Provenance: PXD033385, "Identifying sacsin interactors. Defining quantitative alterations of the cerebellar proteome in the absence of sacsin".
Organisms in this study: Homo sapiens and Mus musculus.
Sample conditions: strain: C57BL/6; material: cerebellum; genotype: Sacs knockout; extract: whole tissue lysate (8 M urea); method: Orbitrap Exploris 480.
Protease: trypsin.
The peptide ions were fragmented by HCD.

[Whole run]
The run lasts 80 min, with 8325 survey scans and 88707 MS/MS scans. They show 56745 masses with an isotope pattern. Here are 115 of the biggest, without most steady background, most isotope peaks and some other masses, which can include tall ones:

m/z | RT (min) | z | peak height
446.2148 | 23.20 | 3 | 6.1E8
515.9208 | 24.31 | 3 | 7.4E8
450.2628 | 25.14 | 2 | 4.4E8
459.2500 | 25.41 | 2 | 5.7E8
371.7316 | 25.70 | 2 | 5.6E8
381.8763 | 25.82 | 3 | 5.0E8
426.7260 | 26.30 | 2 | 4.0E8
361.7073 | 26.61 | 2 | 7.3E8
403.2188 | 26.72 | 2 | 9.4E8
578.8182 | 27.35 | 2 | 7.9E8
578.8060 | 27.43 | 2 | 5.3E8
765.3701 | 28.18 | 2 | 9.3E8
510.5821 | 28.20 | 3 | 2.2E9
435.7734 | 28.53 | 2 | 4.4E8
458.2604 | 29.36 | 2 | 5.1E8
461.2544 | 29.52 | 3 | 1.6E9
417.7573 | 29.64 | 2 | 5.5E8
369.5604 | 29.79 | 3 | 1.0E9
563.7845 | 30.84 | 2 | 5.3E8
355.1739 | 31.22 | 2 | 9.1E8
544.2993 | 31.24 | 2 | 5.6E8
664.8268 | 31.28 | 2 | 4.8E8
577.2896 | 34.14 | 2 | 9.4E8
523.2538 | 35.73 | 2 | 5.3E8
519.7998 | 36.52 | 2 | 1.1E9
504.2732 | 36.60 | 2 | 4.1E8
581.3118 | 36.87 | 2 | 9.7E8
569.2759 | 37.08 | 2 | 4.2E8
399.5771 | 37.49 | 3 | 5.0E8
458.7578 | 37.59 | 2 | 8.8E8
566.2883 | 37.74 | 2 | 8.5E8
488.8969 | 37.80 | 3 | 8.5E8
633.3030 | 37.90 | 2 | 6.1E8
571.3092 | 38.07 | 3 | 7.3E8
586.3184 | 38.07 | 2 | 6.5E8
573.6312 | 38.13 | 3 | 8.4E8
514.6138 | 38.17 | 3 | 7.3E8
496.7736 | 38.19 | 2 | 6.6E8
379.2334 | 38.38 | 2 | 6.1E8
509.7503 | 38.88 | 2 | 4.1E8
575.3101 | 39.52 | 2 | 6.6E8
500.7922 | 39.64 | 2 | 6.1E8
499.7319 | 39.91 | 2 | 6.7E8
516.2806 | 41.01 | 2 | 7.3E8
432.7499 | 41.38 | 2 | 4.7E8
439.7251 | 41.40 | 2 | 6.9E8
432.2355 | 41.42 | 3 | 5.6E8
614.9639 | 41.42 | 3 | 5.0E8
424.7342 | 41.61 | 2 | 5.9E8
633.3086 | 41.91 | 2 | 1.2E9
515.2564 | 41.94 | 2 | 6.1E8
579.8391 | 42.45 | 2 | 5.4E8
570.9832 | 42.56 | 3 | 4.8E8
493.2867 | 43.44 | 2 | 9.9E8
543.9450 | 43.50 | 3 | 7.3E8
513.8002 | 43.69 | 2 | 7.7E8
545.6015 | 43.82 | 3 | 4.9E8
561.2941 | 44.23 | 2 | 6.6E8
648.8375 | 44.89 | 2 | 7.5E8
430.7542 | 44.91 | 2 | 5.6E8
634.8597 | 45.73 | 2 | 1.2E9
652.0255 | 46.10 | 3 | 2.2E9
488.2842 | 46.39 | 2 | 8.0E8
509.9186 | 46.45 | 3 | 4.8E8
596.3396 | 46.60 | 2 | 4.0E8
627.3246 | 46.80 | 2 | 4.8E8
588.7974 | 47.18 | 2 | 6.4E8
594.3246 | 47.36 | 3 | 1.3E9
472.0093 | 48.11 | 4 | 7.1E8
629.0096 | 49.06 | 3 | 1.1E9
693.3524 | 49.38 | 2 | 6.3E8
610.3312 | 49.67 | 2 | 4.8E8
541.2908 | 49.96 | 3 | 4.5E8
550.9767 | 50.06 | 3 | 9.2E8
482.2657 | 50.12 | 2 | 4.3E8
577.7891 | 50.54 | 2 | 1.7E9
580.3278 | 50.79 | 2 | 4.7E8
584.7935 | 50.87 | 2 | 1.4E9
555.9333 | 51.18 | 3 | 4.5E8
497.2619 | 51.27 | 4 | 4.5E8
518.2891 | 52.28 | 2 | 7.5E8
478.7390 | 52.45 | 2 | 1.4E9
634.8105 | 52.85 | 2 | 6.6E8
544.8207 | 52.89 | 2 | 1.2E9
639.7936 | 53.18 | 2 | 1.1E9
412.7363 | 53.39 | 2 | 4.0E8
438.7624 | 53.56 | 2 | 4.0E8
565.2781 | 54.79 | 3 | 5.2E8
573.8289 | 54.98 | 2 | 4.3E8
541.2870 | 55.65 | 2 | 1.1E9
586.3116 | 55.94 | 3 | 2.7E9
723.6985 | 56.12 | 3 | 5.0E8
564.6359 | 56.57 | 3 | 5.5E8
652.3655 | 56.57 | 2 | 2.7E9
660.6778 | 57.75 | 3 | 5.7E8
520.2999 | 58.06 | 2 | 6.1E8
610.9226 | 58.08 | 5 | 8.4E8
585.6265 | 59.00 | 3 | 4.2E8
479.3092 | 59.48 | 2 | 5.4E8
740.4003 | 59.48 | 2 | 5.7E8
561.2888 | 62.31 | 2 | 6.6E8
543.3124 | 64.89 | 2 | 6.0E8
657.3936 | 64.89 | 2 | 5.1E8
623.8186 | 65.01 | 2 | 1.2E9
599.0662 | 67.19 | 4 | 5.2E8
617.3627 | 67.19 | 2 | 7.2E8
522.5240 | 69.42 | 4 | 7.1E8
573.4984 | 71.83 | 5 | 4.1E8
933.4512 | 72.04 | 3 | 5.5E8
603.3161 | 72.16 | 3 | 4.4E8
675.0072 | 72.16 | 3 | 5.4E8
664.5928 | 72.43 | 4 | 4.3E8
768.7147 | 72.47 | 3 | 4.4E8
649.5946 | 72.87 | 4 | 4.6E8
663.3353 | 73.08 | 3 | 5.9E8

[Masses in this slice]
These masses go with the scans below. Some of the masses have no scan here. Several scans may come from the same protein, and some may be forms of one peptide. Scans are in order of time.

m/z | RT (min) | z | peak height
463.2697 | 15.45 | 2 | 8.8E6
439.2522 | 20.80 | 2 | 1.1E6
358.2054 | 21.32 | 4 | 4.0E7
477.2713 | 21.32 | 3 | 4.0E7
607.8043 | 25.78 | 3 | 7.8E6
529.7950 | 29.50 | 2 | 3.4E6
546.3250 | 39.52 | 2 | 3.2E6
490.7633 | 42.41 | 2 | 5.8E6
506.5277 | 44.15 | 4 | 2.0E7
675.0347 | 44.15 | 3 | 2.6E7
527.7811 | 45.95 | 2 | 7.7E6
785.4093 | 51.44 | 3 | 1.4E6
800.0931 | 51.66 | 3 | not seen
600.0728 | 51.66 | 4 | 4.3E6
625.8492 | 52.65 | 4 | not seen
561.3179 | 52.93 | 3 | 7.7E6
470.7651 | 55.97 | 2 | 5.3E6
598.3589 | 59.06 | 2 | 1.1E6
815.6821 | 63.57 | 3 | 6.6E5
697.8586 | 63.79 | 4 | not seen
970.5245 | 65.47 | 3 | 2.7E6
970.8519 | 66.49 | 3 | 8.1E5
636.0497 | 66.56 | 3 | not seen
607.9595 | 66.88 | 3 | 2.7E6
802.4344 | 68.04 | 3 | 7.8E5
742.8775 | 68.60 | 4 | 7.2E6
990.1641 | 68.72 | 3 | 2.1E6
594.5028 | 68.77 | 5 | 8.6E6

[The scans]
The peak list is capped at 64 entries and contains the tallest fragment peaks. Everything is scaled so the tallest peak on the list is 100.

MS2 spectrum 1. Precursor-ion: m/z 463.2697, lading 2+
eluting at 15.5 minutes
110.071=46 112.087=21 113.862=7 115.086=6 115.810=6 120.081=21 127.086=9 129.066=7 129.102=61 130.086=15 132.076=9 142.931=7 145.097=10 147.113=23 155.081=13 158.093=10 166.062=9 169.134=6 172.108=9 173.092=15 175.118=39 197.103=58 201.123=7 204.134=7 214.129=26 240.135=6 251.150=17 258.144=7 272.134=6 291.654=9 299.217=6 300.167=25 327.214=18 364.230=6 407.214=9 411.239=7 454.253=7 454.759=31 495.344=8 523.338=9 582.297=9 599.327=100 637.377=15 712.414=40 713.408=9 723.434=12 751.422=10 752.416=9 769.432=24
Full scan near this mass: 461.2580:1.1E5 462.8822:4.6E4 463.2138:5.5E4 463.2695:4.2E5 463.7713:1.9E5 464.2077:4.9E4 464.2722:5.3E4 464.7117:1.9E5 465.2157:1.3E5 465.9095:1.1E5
Ranked matches:
1. GRIPVNNR | very high
Annotated peaks: 175.12 [y1] | 599.33 [y5] | 300.17 [y5++] | 712.41 [y6] | 214.13 [b2] | 327.21 [b3] | 523.34 [b5] | 637.38 [b6] | 751.42 [b7] | 158.09 [y1-NH3] | 272.13 [y2-NH3] | 582.30 [y5-NH3] | 291.65 [y5-NH3++] | 197.10 [b2-NH3] | 299.22 [a3] | 495.34 [a5] | 454.76 [prec-NH3++] | 112.09 [immonium R-NH3]

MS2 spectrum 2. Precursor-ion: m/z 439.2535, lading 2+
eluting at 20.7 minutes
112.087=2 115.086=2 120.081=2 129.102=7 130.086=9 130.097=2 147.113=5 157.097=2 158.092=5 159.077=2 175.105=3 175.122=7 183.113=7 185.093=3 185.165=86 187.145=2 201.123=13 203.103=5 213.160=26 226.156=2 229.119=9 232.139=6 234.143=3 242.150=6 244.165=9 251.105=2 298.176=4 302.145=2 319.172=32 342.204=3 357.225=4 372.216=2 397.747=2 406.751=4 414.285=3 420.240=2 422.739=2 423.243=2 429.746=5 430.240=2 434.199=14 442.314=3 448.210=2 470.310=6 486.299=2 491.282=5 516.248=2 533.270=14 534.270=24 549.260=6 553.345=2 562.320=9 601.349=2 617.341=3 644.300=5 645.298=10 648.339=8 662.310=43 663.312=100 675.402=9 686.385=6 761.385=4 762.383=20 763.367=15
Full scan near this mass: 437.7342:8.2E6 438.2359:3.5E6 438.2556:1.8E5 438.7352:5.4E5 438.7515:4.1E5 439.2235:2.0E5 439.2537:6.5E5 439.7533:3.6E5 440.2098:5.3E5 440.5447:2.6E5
Ranked matches:
1. TTLAAVSSK | high
Annotated peaks: 147.11 [y1] | 234.14 [y2] | 420.24 [y4] | 491.28 [y5] | 562.32 [y6] | 675.40 [y7] | 203.10 [b2] | 129.10 [y1-H2O] | 130.09 [y1-NH3] | 185.09 [b2-H2O] | 298.18 [b3-H2O] | 175.11 [a2] | 430.24 [prec-H2O++]
Likely also present: LVEVDSGR [z=2] - 213.16 [b2] | 232.14 [y2] | 319.17 [y3] | 342.20 [b3] | 434.20 [y4] | 533.27 [y5] | 662.31 [y6]

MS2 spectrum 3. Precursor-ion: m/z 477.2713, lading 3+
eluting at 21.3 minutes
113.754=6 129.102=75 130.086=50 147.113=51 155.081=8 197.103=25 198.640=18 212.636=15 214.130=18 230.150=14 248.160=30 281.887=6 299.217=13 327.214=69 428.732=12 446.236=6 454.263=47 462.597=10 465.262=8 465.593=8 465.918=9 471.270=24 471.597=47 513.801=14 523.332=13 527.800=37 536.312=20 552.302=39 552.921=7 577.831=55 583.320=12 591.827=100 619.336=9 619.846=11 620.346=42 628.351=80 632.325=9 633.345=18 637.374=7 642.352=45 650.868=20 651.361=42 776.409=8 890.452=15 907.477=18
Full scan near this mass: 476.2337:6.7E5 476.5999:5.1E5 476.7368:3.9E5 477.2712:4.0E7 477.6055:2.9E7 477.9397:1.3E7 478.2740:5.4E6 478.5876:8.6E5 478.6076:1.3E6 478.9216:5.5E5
Relative to scan 1, the neutral mass is about 504.27 Da heavier. The peaks in common include scan 1's b2, b3, b5 and b6. Moved by the same mass, divided by the ion's charge: that scan's y5++ to 552.30 (y9++ here).
Ranked matches:
1. GRIPVNNRFQTK | very high
Annotated peaks: 147.11 [y1] | 248.16 [y2] | 907.48 [y7] | 552.30 [y9++] | 214.13 [b2] | 327.21 [b3] | 212.64 [b4++] | 523.33 [b5] | 637.37 [b6] | 454.26 [b8++] | 527.80 [b9++] | 591.83 [b10++] | 642.35 [b11++] | 129.10 [y1-H2O] | 130.09 [y1-NH3] | 230.15 [y2-H2O] | 776.41 [y6-NH3] | 890.45 [y7-NH3] | 197.10 [b2-NH3] | 620.35 [b6-NH3] | 583.32 [b10-NH3++] | 633.35 [b11-H2O++] | 299.22 [a3] | 471.27 [prec-H2O+++] | 471.60 [prec-NH3+++]

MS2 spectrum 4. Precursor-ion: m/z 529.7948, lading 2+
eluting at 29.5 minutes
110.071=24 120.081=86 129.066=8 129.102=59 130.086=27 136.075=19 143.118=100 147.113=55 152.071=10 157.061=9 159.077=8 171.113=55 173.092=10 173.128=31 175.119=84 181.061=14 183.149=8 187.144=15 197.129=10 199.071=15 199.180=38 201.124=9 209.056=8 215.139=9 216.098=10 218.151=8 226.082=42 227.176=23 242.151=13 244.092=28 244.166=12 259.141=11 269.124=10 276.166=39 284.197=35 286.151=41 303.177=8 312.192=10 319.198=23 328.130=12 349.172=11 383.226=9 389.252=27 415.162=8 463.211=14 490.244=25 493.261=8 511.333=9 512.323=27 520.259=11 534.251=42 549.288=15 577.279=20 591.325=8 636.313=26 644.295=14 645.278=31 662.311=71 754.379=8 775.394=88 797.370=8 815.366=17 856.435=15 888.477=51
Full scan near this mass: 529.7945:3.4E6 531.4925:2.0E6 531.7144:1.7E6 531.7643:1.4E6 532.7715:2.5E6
Ranked matches:
1. GILLQANSDK | very high
Annotated peaks: 147.11 [y1] | 349.17 [y3] | 463.21 [y4] | 534.25 [y5] | 662.31 [y6] | 775.39 [y7] | 888.48 [y8] | 171.11 [b2] | 284.20 [b3] | 129.10 [y1-H2O] | 130.09 [y1-NH3] | 644.30 [y6-H2O] | 645.28 [y6-NH3] | 143.12 [a2]

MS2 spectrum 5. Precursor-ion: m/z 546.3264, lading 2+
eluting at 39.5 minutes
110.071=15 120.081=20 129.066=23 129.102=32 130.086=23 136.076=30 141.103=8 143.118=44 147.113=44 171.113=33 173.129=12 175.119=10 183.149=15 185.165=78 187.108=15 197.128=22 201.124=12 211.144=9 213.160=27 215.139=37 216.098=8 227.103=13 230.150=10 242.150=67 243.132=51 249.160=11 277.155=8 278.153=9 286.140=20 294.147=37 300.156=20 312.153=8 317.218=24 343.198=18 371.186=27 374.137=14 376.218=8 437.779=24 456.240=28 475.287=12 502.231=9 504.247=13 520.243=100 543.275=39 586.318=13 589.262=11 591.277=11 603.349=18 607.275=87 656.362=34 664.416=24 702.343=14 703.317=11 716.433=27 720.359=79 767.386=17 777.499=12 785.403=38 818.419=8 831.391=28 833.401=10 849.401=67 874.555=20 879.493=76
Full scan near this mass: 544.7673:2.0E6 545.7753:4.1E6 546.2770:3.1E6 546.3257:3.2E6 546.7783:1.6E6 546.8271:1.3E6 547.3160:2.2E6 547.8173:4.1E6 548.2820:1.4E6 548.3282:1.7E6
Ranked matches:
1. VIYLQGSALK | very high
Annotated peaks: 147.11 [y1] | 475.29 [y5] | 603.35 [y6] | 716.43 [y7] | 879.49 [y8] | 213.16 [b2] | 376.22 [b3] | 129.10 [y1-H2O] | 130.09 [y1-NH3] | 586.32 [y6-NH3] | 185.17 [a2] | 216.10 [GSA internal] | 136.08 [immonium Y]
Likely also present: AGLELSPEM[Oxidation]K [z=2] - 129.07 [b2] | 242.15 [b3] | 294.15 [y2] | 520.24 [y4] | 607.28 [y5] | 720.36 [y6] | 849.40 [y7]

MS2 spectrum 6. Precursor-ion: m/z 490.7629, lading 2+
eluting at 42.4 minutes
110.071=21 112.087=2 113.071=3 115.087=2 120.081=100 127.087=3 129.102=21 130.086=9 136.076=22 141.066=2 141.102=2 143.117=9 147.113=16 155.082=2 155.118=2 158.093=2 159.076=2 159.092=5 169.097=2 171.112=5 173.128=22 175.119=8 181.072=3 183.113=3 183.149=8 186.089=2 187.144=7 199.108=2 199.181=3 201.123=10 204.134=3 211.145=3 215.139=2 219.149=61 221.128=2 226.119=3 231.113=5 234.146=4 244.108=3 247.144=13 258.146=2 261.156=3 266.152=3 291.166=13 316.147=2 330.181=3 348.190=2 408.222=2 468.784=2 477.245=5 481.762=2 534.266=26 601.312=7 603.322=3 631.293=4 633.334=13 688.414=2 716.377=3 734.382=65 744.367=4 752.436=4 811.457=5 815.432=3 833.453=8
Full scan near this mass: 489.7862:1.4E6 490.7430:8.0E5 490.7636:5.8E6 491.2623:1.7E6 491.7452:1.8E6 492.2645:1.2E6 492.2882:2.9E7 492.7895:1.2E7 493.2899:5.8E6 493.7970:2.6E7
Ranked matches:
1. FVTVGWGSK | very high
Annotated peaks: 147.11 [y1] | 234.15 [y2] | 291.17 [y3] | 477.25 [y4] | 534.27 [y5] | 633.33 [y6] | 734.38 [y7] | 833.45 [y8] | 247.14 [b2] | 348.19 [b3] | 129.10 [y1-H2O] | 130.09 [y1-NH3] | 716.38 [y7-H2O] | 408.22 [y8-H2O++] | 330.18 [b3-H2O] | 219.15 [a2] | 481.76 [prec-H2O++] | 173.13 [VT-CO internal] | 183.11 [VT-H2O internal] | 201.12 [VT internal] | 244.11 [GW internal] | 258.15 [TVG internal] | 120.08 [immonium F] | 159.09 [immonium W]

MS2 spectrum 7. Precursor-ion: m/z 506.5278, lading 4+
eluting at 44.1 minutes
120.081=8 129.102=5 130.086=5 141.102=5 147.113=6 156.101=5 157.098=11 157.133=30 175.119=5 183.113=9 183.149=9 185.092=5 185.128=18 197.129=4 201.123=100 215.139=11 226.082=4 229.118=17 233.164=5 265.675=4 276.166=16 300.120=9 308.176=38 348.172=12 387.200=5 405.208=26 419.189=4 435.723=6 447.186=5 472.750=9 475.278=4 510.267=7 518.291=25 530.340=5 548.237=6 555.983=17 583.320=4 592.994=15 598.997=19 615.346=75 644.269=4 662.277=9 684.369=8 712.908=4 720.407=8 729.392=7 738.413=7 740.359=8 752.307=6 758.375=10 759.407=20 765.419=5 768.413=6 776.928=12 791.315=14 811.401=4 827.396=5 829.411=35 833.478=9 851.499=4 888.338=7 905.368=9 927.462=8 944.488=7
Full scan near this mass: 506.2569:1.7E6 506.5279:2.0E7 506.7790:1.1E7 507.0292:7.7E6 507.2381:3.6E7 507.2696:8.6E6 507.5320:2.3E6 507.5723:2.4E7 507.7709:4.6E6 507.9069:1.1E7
Ranked matches:
1. DLEIERPILGQNDNRLK | very high
Annotated peaks: 147.11 [y1] | 530.34 [y4] | 265.68 [y4++] | 759.41 [y6] | 944.49 [y8] | 472.75 [y8++] | 475.28 [y12+++] | 776.93 [y13++] | 518.29 [y13+++] | 833.48 [y14++] | 555.98 [y14+++] | 599.00 [y15+++] | 229.12 [b2] | 129.10 [y1-H2O] | 130.09 [y1-NH3] | 435.72 [y7-NH3++] | 927.46 [y8-NH3] | 768.41 [y13-NH3++] | 201.12 [a2]
Likely also present: SPDFTNENPLETR [z=3] - 175.12 [y1] | 185.09 [b2] | 276.17 [y2] | 300.12 [b3] | 405.21 [y3] | 447.19 [b4] | 548.24 [b5] | 615.35 [y5] | 662.28 [b6] | 729.39 [y6] | 791.32 [b7] | 905.37 [b8]

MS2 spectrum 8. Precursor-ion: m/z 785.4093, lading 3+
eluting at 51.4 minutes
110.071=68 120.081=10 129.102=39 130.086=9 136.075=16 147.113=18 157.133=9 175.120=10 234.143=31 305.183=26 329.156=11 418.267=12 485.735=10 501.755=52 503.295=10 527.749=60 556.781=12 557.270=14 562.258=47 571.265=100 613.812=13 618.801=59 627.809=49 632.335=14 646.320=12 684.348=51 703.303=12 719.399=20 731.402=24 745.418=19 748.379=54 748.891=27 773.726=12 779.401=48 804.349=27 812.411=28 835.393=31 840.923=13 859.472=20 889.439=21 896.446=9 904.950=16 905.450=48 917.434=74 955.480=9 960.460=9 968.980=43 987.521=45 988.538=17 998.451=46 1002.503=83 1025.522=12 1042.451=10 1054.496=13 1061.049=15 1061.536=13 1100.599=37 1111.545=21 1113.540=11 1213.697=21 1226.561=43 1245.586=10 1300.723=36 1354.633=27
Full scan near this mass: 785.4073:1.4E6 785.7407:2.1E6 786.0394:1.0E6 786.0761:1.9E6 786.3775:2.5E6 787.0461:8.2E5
Ranked matches:
1. RGDTSGETLHSLIQQGQQIASK | very high
Annotated peaks: 147.11 [y1] | 234.14 [y2] | 305.18 [y3] | 418.27 [y4] | 731.40 [y7] | 859.47 [y8] | 987.52 [y9] | 1100.60 [y10] | 1213.70 [y11] | 1300.72 [y12] | 719.40 [y13++] | 329.16 [b3] | 703.30 [b7] | 804.35 [b8] | 917.43 [b9] | 1054.50 [b10] | 527.75 [b10++] | 571.27 [b11++] | 627.81 [b12++] | 684.35 [b13++] | 748.38 [b14++] | 812.41 [b15++] | 840.92 [b16++] | 904.95 [b17++] | 968.98 [b18++] | 1025.52 [b19++] | 1061.05 [b20++] | 129.10 [y1-H2O] | 130.09 [y1-NH3] | 562.26 [b11-H2O++] | 618.80 [b12-H2O++] | 896.45 [b17-NH3++] | 960.46 [b18-NH3++] | 889.44 [a9] | 779.40 [prec-H2O+++] | 110.07 [immonium H]

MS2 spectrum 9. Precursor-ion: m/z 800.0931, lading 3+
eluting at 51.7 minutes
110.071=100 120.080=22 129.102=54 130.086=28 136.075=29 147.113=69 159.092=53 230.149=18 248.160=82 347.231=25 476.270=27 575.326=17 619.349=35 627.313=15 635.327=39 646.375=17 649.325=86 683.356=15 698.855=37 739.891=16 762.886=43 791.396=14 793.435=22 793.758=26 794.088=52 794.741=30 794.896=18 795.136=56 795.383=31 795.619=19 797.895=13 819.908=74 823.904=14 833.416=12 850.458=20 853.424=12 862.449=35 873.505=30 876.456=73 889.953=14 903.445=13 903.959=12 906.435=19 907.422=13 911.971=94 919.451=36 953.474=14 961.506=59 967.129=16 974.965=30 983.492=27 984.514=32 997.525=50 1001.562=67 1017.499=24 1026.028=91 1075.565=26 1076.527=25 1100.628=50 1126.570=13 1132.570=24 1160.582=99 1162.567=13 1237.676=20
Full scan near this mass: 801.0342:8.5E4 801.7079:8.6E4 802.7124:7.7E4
Ranked matches:
1. NTGRGPPLGFYHVQNIAVEVTK with an M+1 precursor | very high
Annotated peaks: 147.11 [y1] | 248.16 [y2] | 347.23 [y3] | 476.27 [y4] | 646.38 [y6] | 873.51 [y8] | 1001.56 [y9] | 1100.63 [y10] | 1237.68 [y11] | 619.35 [y11++] | 793.44 [b8] | 850.46 [b9] | 997.53 [b10] | 1160.58 [b11] | 649.33 [b12++] | 698.86 [b13++] | 762.89 [b14++] | 819.91 [b15++] | 876.46 [b16++] | 911.97 [b17++] | 961.51 [b18++] | 1026.03 [b19++] | 1075.57 [b20++] | 129.10 [y1-H2O] | 130.09 [y1-NH3] | 230.15 [y2-H2O] | 833.42 [b9-NH3] | 903.45 [b17-NH3++] | 1017.50 [b19-NH3++] | 793.76 [prec-H2O+++] | 794.09 [prec-NH3+++] | 110.07 [immonium H] | 120.08 [immonium F] | 136.08 [immonium Y]

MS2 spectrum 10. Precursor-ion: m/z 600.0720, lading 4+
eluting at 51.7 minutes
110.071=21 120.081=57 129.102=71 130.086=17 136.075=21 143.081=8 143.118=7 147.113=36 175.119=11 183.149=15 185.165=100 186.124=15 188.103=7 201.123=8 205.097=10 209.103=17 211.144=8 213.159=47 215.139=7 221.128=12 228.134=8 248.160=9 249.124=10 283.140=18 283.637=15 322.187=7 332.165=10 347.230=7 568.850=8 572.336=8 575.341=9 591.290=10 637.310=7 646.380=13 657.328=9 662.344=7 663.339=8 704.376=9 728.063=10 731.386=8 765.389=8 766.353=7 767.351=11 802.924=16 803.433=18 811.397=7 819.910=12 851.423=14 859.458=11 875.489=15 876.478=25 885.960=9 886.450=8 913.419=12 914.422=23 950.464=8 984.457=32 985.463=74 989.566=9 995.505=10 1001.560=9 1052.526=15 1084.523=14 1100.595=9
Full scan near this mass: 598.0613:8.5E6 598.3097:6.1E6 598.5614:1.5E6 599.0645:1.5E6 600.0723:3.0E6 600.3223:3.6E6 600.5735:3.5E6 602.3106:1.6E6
Ranked matches:
1. NTGRGPPLGFYHVQNIAVEVTK | high
Annotated peaks: 147.11 [y1] | 248.16 [y2] | 347.23 [y3] | 575.34 [y5] | 646.38 [y6] | 1001.56 [y9] | 802.92 [y14++] | 859.46 [y15++] | 728.06 [y20+++] | 819.91 [b15++] | 129.10 [y1-H2O] | 130.09 [y1-NH3] | 283.64 [b6-NH3++] | 332.17 [b7-NH3++] | 811.40 [b15-NH3++] | 188.10 [a2] | 110.07 [immonium H] | 120.08 [immonium F] | 136.08 [immonium Y] | 803.43 [y14++ isotope]

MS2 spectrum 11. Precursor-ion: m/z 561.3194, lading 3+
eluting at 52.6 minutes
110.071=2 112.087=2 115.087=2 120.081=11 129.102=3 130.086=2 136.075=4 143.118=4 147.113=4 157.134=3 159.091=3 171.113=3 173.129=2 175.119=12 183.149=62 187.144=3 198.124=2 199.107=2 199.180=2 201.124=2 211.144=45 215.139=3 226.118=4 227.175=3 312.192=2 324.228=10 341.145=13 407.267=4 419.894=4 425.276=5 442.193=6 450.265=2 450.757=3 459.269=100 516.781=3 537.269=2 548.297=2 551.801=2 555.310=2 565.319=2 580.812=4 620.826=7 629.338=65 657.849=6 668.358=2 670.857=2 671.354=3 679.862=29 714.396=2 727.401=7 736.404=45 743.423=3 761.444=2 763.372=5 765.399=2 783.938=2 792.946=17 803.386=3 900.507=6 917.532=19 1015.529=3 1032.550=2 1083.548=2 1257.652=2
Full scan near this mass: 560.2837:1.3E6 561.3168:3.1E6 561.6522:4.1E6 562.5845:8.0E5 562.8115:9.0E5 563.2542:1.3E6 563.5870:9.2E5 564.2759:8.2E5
Ranked matches:
1. PLLTPQDPAALSFRR | very high
Annotated peaks: 175.12 [y1] | 565.32 [y4] | 917.53 [y8] | 459.27 [y8++] | 1032.55 [y9] | 516.78 [y9++] | 580.81 [y10++] | 629.34 [y11++] | 679.86 [y12++] | 736.40 [y13++] | 792.95 [y14++] | 211.14 [b2] | 324.23 [b3] | 425.28 [b4] | 548.30 [y4-NH3] | 900.51 [y8-NH3] | 450.27 [y8-H2O++] | 450.76 [y8-NH3++] | 1015.53 [y9-NH3] | 620.83 [y11-NH3++] | 670.86 [y12-H2O++] | 671.35 [y12-NH3++] | 727.40 [y13-H2O++] | 783.94 [y14-H2O++] | 407.27 [b4-H2O] | 183.15 [a2] | 555.31 [prec-H2O+++] | 171.11 [TP-CO internal] | 173.13 [LS-CO internal] | 187.14 [LT-CO internal] | 198.12 [PQ-CO internal] | 199.11 [TP internal] | 199.18 [LL-CO internal] | 201.12 [LS internal] | 215.14 [LT internal] | 226.12 [PQ internal] | 227.18 [LL internal] | 312.19 [LTP internal] | 341.15 [PQD internal] | 442.19 [TPQD internal] | 112.09 [immonium R-NH3] | 120.08 [immonium F]

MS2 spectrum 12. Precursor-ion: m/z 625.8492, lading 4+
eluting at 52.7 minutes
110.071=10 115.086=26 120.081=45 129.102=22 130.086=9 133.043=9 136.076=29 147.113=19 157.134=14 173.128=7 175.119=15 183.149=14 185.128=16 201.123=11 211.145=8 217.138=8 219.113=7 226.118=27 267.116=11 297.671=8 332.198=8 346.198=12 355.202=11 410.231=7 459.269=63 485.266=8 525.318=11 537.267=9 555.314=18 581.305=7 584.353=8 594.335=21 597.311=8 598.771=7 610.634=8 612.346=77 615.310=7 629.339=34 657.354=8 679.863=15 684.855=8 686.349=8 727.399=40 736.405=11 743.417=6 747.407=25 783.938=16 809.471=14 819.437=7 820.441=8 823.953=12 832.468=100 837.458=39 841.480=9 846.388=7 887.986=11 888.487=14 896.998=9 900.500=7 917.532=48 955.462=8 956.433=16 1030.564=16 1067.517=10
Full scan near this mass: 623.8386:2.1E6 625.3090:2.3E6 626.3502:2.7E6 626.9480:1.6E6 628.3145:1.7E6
Ranked matches: none found

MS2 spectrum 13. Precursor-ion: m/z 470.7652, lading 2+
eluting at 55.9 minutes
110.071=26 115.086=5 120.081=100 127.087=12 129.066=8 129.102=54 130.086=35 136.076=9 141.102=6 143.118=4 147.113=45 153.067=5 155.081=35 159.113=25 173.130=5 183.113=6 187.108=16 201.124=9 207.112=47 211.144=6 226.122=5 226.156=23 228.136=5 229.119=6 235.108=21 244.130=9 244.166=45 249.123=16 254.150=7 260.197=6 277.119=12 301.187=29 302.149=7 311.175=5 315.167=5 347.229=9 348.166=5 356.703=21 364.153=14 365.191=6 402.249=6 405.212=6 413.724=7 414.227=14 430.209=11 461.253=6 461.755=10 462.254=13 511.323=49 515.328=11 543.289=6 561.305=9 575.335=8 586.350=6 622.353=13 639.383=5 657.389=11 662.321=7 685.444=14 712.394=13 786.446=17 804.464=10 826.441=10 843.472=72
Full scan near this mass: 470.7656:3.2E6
Ranked matches:
1. PGFQPIGPK | very high
Annotated peaks: 147.11 [y1] | 244.17 [y2] | 301.19 [y3] | 511.32 [y5] | 639.38 [y6] | 786.45 [y7] | 843.47 [y8] | 155.08 [b2] | 302.15 [b3] | 430.21 [b4] | 129.10 [y1-H2O] | 130.09 [y1-NH3] | 226.16 [y2-H2O] | 622.35 [y6-NH3] | 826.44 [y8-NH3] | 413.72 [y8-NH3++] | 127.09 [a2] | 462.25 [prec-NH3++] | 211.14 [PI internal] | 120.08 [immonium F]

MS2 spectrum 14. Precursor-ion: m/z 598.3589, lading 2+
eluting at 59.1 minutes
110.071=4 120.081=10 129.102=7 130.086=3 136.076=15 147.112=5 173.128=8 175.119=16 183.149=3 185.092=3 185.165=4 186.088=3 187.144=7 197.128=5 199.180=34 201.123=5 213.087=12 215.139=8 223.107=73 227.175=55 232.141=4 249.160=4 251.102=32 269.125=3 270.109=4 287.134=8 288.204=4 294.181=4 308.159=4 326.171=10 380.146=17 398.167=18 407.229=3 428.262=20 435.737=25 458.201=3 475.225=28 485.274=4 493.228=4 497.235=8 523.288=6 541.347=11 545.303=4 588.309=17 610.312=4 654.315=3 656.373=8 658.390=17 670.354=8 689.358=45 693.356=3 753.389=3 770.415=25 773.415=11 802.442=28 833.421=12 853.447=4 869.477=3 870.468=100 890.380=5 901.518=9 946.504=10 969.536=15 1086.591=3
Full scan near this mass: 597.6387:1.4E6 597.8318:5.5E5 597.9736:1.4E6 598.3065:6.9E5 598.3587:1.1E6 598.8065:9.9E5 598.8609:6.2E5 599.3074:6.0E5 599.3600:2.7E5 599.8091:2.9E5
Ranked matches:
1. LLVPDIQEIR | high
Annotated peaks: 175.12 [y1] | 288.20 [y2] | 545.30 [y4] | 658.39 [y5] | 773.42 [y6] | 870.47 [y7] | 435.74 [y7++] | 969.54 [y8] | 485.27 [y8++] | 227.18 [b2] | 853.45 [y7-NH3] | 199.18 [a2] | 326.17 [PDI internal]
Likely also present: SYLYFTQFK [z=2] - 147.11 [y1] | 251.10 [b2] | 294.18 [y2] | 523.29 [y4] | 670.35 [y5] | 833.42 [y6] | 946.50 [y7]

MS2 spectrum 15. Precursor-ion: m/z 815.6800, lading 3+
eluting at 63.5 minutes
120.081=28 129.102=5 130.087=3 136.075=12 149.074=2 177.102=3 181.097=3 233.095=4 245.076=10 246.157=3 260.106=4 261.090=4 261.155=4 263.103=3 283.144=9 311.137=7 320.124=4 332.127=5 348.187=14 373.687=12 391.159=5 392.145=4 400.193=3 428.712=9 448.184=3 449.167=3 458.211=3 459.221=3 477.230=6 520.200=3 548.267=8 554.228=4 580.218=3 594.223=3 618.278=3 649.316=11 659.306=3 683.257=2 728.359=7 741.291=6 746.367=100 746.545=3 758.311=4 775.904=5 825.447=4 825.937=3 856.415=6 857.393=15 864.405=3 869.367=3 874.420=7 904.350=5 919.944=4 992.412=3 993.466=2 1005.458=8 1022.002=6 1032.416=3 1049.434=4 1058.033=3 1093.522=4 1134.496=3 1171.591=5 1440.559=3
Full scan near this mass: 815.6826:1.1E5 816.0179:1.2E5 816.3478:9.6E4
Ranked matches:
1. FYFNGEYAGFDEMQPTAESGGK | very high
Annotated peaks: 261.16 [y3] | 348.19 [y4] | 477.23 [y5] | 548.27 [y6] | 649.32 [y7] | 746.37 [y8] | 373.69 [y8++] | 874.42 [y9] | 1005.46 [y10] | 1134.50 [y11] | 311.14 [b2] | 458.21 [b3] | 758.31 [b6] | 992.41 [b8] | 1049.43 [b9] | 1440.56 [b12] | 129.10 [y1-H2O] | 130.09 [y1-NH3] | 459.22 [y5-H2O] | 728.36 [y8-H2O] | 856.42 [y9-H2O] | 857.39 [y9-NH3] | 428.71 [y9-H2O++] | 741.29 [b6-NH3] | 904.35 [b7-NH3] | 1032.42 [b9-NH3] | 283.14 [a2] | 233.10 [EM-CO internal] | 245.08 [DE internal] | 260.11 [MQ internal] | 261.09 [EM internal] | 263.10 [FD internal] | 320.12 [GFD internal] | 391.16 [AGFD internal] | 392.15 [FDE internal] | 448.18 [FNGE internal] | 449.17 [GFDE internal] | 120.08 [immonium F] | 136.08 [immonium Y]

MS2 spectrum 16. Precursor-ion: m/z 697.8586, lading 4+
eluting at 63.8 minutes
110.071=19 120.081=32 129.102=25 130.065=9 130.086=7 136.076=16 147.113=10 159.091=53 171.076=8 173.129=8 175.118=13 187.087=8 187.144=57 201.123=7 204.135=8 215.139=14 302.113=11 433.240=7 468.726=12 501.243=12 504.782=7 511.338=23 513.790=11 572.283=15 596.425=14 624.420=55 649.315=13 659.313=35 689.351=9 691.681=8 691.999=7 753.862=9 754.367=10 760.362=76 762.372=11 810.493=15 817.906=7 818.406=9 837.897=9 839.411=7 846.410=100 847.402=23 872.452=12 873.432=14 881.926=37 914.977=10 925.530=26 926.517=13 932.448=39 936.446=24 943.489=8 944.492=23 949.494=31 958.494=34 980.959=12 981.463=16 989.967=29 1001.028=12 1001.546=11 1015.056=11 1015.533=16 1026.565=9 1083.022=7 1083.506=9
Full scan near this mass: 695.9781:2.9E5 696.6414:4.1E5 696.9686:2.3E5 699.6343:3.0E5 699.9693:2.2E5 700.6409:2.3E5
Ranked matches:
1. IRLQIWDTAGQERFNSITSAYYR | very high
Annotated peaks: 175.12 [y1] | 501.24 [y3] | 572.28 [y4] | 659.31 [y5] | 760.36 [y6] | 873.43 [y7] | 689.35 [y11++] | 753.86 [y12++] | 817.91 [y13++] | 846.41 [y14++] | 881.93 [y15++] | 932.45 [y16++] | 989.97 [y17++] | 1083.02 [y18++] | 511.34 [b4] | 624.42 [b5] | 810.49 [b6] | 925.53 [b7] | 1026.57 [b8] | 513.79 [b8++] | 914.98 [b15++] | 958.49 [b16++] | 837.90 [y14-NH3++] | 980.96 [y17-H2O++] | 981.46 [y17-NH3++] | 504.78 [b8-H2O++] | 949.49 [b16-H2O++] | 596.43 [a5] | 173.13 [SI-CO internal] | 187.14 [IT-CO internal] | 201.12 [SI internal] | 215.14 [IT internal] | 302.11 [WD internal] | 120.08 [immonium F] | 136.08 [immonium Y] | 159.09 [immonium W] | 754.37 [y12++ isotope] | 818.41 [y13++ isotope]

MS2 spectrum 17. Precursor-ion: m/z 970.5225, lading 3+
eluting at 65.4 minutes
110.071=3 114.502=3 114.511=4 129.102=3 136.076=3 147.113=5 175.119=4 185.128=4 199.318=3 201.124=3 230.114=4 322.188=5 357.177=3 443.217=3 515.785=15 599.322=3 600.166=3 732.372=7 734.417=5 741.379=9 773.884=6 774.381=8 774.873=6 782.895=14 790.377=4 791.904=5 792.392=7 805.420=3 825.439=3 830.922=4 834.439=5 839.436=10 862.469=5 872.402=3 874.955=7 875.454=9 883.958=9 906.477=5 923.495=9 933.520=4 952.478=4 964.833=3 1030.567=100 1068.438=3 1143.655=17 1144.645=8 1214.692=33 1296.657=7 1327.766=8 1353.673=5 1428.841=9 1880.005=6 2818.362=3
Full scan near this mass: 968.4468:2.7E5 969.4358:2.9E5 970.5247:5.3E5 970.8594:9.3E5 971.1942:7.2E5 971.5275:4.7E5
Ranked matches:
1. QTVNRGPGLGSTQGQTIALPAQGLIEFR | very high
Annotated peaks: 175.12 [y1] | 322.19 [y2] | 734.42 [y6] | 862.47 [y7] | 933.52 [y8] | 1030.57 [y9] | 515.79 [y9++] | 1143.66 [y10] | 1214.69 [y11] | 1327.77 [y12] | 1428.84 [y13] | 230.11 [b2] | 443.22 [b4] | 599.32 [b5] | 923.50 [b9] | 1296.66 [b13] | 1353.67 [b14] | 741.38 [b15++] | 791.90 [b16++] | 883.96 [b18++] | 1880.01 [b19] | 906.48 [b9-NH3] | 732.37 [b15-H2O++] | 782.90 [b16-H2O++] | 839.44 [b17-H2O++] | 874.96 [b18-H2O++] | 875.45 [b18-NH3++] | 964.83 [prec-NH3+++] | 185.13 [IA internal] | 201.12 [TV internal]

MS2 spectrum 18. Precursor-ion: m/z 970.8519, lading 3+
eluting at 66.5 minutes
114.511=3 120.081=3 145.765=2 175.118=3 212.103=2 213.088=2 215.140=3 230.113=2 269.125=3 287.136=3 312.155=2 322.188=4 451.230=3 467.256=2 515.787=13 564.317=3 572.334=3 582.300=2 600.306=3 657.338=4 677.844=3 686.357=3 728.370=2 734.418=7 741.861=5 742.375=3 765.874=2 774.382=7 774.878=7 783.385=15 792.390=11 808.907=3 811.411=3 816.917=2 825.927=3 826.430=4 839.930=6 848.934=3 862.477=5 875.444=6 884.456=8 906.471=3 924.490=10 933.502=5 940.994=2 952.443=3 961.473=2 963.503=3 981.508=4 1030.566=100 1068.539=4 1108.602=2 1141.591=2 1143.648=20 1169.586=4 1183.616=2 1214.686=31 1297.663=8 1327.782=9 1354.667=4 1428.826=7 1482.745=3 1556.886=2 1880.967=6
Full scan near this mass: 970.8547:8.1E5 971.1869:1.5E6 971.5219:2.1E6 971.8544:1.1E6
Against scan 17, this peptide measures about 0.99 Da heavier. Recurring here: that scan's y7, y8, y9, y9++, y10, y11, y12 and y13. Shifted by that mass, divided by the ion's charge: that scan's b5 to 600.31, b9 to 924.49, b13 to 1297.66, b14 to 1354.67, b15++ to 741.86.
Ranked matches:
1. Q[Deamidated]TVNRGPGLGSTQGQTIALPAQGLIEFR | moderate
2. QTVN[Deamidated]RGPGLGSTQGQTIALPAQGLIEFR | very low
Annotated peaks (first sequence): 175.12 [y1] | 322.19 [y2] | 451.23 [y3] | 564.32 [y4] | 734.42 [y6] | 862.48 [y7] | 933.50 [y8] | 467.26 [y8++] | 1030.57 [y9] | 515.79 [y9++] | 1143.65 [y10] | 572.33 [y10++] | 1214.69 [y11] | 1327.78 [y12] | 1428.83 [y13] | 1556.89 [y14] | 600.31 [b5] | 657.34 [b6] | 811.41 [b8] | 924.49 [b9] | 981.51 [b10] | 1068.54 [b11] | 1169.59 [b12] | 1297.66 [b13] | 1354.67 [b14] | 677.84 [b14++] | 1482.75 [b15] | 741.86 [b15++] | 792.39 [b16++] | 848.93 [b17++] | 884.46 [b18++] | 1880.97 [b19] | 940.99 [b19++] | 213.09 [b2-H2O] | 312.16 [b3-H2O] | 582.30 [b5-H2O] | 906.47 [b9-H2O] | 963.50 [b10-H2O] | 783.39 [b16-H2O++] | 839.93 [b17-H2O++] | 875.44 [b18-H2O++] | 1141.59 [a12] | 212.10 [GPG internal] | 215.14 [TI internal] | 230.11 [TQ internal] | 269.13 [TQG-H2O internal] | 287.14 [TQG internal] | 120.08 [immonium F]

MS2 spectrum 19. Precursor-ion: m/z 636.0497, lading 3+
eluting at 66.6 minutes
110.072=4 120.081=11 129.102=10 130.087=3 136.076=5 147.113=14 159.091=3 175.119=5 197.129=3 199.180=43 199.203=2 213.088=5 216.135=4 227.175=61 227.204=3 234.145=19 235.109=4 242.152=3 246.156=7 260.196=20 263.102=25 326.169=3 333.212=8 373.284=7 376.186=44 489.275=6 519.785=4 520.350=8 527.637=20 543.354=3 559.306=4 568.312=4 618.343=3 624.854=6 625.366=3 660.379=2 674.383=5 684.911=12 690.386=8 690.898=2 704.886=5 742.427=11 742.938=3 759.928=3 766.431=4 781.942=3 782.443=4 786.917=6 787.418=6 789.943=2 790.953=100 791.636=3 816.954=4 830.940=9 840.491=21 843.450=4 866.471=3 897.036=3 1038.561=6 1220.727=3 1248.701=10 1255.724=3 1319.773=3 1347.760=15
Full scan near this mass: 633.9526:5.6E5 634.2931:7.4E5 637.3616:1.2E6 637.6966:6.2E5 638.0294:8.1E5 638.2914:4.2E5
Relative to scan 14, this peptide measures about 710.42 Da heavier. Recurring here: scan 14's b2. Moved by the same mass, divided by the ion's charge: that scan's y4 to 1255.72 (y11 here), y7++ to 790.95 (y14++ here), y8++ to 840.49 (y15++ here).
Ranked matches:
1. LLVPDIQEIRVSPIVSK | very high
Annotated peaks: 147.11 [y1] | 234.15 [y2] | 333.21 [y3] | 543.35 [y5] | 1255.72 [y11] | 684.91 [y12++] | 742.43 [y13++] | 790.95 [y14++] | 527.64 [y14+++] | 840.49 [y15++] | 897.04 [y16++] | 227.18 [b2] | 129.10 [y1-H2O] | 130.09 [y1-NH3] | 216.14 [y2-H2O] | 781.94 [y14-H2O++] | 782.44 [y14-NH3++] | 199.18 [a2] | 197.13 [VP internal] | 213.09 [PD internal] | 326.17 [PDI internal]

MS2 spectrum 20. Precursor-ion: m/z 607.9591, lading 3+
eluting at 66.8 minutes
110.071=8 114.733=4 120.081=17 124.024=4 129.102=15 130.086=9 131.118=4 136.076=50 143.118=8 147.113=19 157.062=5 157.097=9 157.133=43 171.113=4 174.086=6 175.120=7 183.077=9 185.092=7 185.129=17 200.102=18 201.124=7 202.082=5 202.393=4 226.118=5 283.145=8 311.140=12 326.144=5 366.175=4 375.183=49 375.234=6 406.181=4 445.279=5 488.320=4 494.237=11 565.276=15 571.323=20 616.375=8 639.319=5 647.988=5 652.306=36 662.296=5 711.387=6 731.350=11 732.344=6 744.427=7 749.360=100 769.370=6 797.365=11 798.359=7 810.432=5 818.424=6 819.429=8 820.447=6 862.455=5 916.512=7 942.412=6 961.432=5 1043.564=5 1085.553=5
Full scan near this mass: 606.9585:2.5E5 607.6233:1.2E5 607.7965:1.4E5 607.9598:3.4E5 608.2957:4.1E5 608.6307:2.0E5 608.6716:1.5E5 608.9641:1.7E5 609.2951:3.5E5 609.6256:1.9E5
Ranked matches:
1. YFLQGMGYIPSASMTR | very high
Annotated peaks: 175.12 [y1] | 494.24 [y4] | 565.28 [y5] | 283.15 [y5++] | 652.31 [y6] | 749.36 [y7] | 375.18 [y7++] | 862.46 [y8] | 311.14 [b2] | 797.37 [b7] | 731.35 [y7-H2O] | 732.34 [y7-NH3] | 366.18 [y7-H2O++] | 942.41 [b8-H2O] | 769.37 [a7] | 157.10 [PS-CO internal] | 185.09 [PS internal] | 120.08 [immonium F] | 136.08 [immonium Y]

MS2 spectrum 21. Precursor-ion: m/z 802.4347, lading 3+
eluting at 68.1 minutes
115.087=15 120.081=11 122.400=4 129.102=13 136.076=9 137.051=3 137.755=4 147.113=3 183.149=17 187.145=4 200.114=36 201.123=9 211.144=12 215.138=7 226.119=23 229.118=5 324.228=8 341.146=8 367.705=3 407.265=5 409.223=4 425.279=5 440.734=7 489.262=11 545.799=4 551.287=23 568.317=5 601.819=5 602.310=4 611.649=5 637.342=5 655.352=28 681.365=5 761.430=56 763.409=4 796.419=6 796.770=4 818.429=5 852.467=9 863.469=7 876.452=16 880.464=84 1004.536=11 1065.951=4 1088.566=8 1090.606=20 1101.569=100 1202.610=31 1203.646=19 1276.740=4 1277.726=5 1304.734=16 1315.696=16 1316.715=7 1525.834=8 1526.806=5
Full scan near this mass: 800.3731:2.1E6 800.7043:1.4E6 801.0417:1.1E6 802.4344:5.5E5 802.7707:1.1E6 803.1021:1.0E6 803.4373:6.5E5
Ranked matches:
1. [Carbamyl]-RPGTLSPQPLLTPQDPAALSFR | moderate
Annotated peaks: 409.22 [y3] | 761.43 [y7] | 876.45 [y8] | 1101.57 [y10] | 551.29 [y10++] | 1202.61 [y11] | 601.82 [y11++] | 1315.70 [y12] | 1525.83 [y14] | 763.41 [y14++] | 200.11 [b1] | 568.32 [b5] | 655.35 [b6] | 880.46 [b8] | 440.73 [b8++] | 489.26 [b9++] | 1090.61 [b10] | 545.80 [b10++] | 1304.73 [b12] | 637.34 [b6-H2O] | 367.71 [b7-H2O++] | 852.47 [a8] | 1276.74 [a12] | 796.42 [prec-H2O+++] | 796.77 [prec-NH3+++] | 183.15 [PL-CO internal] | 187.15 [TL-CO internal] | 201.12 [LS internal] | 211.14 [PL internal] | 215.14 [TL internal] | 226.12 [PQ internal] | 324.23 [PLL internal] | 341.15 [PQD internal] | 425.28 [PLLT internal] | 120.08 [immonium F]

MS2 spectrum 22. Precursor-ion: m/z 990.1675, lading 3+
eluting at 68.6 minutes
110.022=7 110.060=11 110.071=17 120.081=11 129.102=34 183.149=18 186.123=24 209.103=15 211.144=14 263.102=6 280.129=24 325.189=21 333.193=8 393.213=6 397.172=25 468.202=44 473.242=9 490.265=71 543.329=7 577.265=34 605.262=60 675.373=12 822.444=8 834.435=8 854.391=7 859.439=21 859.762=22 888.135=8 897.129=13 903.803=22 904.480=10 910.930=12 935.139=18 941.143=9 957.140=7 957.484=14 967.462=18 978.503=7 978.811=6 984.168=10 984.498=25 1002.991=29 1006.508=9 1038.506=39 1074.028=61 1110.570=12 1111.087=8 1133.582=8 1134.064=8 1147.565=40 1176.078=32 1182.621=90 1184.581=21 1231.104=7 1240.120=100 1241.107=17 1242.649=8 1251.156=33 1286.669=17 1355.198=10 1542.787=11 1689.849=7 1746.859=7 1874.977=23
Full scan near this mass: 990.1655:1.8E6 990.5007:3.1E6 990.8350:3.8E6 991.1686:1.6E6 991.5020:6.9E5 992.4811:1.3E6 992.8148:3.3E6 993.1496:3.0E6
Ranked matches:
1. VC[Carbamidomethyl]HAHPTLSEAFREANLAAAFGKPINF | very high
Annotated peaks: 280.13 [y2] | 393.21 [y3] | 490.27 [y4] | 822.44 [y7] | 1182.62 [y22++] | 1251.16 [y23++] | 1286.67 [y24++] | 1355.20 [y25++] | 903.80 [y25+++] | 957.14 [y26+++] | 468.20 [b4] | 605.26 [b5] | 910.93 [b16++] | 967.46 [b17++] | 1002.99 [b18++] | 1038.51 [b19++] | 1074.03 [b20++] | 1147.57 [b21++] | 1176.08 [b22++] | 1240.12 [b23++] | 263.10 [y2-NH3] | 473.24 [y4-NH3] | 1242.65 [y23-NH3++] | 1231.10 [b23-H2O++] | 577.27 [a5] | 984.17 [prec-H2O+++] | 984.50 [prec-NH3+++] | 183.15 [PI-CO internal] | 186.12 [GK internal] | 209.10 [HA internal] | 211.14 [PI internal] | 325.19 [PIN internal] | 333.19 [FGK internal] | 110.07 [immonium H] | 120.08 [immonium F]

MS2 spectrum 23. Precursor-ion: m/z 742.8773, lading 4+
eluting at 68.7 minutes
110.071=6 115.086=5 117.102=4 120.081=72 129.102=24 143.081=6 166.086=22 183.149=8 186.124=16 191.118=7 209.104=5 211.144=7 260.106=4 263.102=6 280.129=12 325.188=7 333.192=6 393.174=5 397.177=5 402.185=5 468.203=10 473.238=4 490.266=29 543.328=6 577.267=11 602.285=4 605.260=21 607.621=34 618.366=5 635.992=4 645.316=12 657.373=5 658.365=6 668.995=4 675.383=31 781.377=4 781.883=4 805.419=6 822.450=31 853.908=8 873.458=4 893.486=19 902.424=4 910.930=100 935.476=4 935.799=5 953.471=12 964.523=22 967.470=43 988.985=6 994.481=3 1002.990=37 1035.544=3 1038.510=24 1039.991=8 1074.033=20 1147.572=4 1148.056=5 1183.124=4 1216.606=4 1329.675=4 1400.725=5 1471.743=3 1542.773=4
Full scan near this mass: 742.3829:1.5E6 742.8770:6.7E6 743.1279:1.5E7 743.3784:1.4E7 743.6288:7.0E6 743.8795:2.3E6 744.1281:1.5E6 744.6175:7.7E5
Same neutral mass as scan 22, at another charge and at about the same time. Recurring here: scan 22's b16++, b17++, b18++, b19++, b20++, y2, y4 and y7.
Ranked matches:
1. VC[Carbamidomethyl]HAHPTLSEAFREANLAAAFGKPINF | very high
Annotated peaks: 166.09 [y1] | 280.13 [y2] | 490.27 [y4] | 618.37 [y5] | 675.38 [y6] | 822.45 [y7] | 893.49 [y8] | 964.52 [y9] | 260.11 [b2] | 468.20 [b4] | 605.26 [b5] | 402.19 [b7++] | 602.29 [b11++] | 853.91 [b15++] | 910.93 [b16++] | 607.62 [b16+++] | 967.47 [b17++] | 645.32 [b17+++] | 1002.99 [b18++] | 669.00 [b18+++] | 1038.51 [b19++] | 1074.03 [b20++] | 263.10 [y2-NH3] | 473.24 [y4-NH3] | 805.42 [y7-NH3] | 902.42 [b16-NH3++] | 994.48 [b18-NH3++] | 577.27 [a5] | 115.09 [AA-CO internal] | 143.08 [AA internal] | 183.15 [PI-CO internal] | 186.12 [GK internal] | 209.10 [HA internal] | 211.14 [PI internal] | 325.19 [PIN internal] | 333.19 [FGK internal] | 110.07 [immonium H] | 120.08 [immonium F]

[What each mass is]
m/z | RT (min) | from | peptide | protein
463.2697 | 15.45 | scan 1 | GRIPVNNR | Dld
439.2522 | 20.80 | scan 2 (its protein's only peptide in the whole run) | TTLAAVSSK | Tgoln1 (or a close relative) (rests on one peptide)
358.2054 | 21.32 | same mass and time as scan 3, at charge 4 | GRIPVNNRFQTK | Dld
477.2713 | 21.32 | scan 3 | GRIPVNNRFQTK | Dld
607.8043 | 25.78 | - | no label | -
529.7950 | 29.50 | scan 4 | GILLQANSDK | Kif1a
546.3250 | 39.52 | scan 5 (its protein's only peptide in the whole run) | VIYLQGSALK | Kcnt1 (or a close relative) (rests on one peptide)
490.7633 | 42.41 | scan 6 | FVTVGWGSK | Elp1
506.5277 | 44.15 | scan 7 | DLEIERPILGQNDNRLK | Ndrg3
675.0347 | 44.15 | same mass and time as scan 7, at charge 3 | DLEIERPILGQNDNRLK | Ndrg3
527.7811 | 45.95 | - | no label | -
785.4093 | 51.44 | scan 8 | RGDTSGETLHSLIQQGQQIASK | Arhgap35
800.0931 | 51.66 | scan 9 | NTGRGPPLGFYHVQNIAVEVTK with an M+1 precursor | Kif1a
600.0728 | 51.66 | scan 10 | NTGRGPPLGFYHVQNIAVEVTK | Kif1a
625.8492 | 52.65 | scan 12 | no label | -
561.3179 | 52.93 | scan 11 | PLLTPQDPAALSFRR | Pcp2
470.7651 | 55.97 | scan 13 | PGFQPIGPK | Pcp2
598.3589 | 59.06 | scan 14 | LLVPDIQEIR | Kif1a
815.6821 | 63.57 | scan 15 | FYFNGEYAGFDEMQPTAESGGK | Psph
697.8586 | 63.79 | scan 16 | IRLQIWDTAGQERFNSITSAYYR | Rab12
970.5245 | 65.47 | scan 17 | QTVNRGPGLGSTQGQTIALPAQGLIEFR | Pura
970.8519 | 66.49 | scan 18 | Q[Deamidated]TVNRGPGLGSTQGQTIALPAQGLIEFR (site uncertain) | Pura
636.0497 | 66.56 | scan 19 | LLVPDIQEIRVSPIVSK | Kif1a
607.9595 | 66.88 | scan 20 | YFLQGMGYIPSASMTR | Ndrg3
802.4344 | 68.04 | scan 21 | [Carbamyl]-RPGTLSPQPLLTPQDPAALSFR (uncertain) | Pcp2, if the peptide is right
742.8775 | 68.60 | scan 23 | VC[Carbamidomethyl]HAHPTLSEAFREANLAAAFGKPINF | Dld
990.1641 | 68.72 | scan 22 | VC[Carbamidomethyl]HAHPTLSEAFREANLAAAFGKPINF | Dld
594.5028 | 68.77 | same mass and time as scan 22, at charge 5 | VC[Carbamidomethyl]HAHPTLSEAFREANLAAAFGKPINF | Dld

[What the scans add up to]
- Scans 1, 3, 22 and 23: 3 peptides of Dihydrolipoyl dehydrogenase, mitochondrial (Dld, O08749). These scans cover residues 335-346 and 483-509 of its 509 residues.
- Scans 4, 9, 10, 14 and 19: 4 peptides of Kinesin-like protein KIF1A (Kif1a, P33173). These scans cover residues 1039-1060, 1567-1583 and 1655-1664 of its 1695 residues.
- Scans 7 and 20: 2 peptides of Protein NDRG3 (Ndrg3, Q9QYF9). These scans cover residues 234-250 and 308-323 of its 375 residues.
- Scans 11 and 13: 2 peptides of Purkinje cell protein 2 (Pcp2, P12660). These scans cover residues 73-81 and 95-109 of its 120 residues. Scan 21 may belong here too.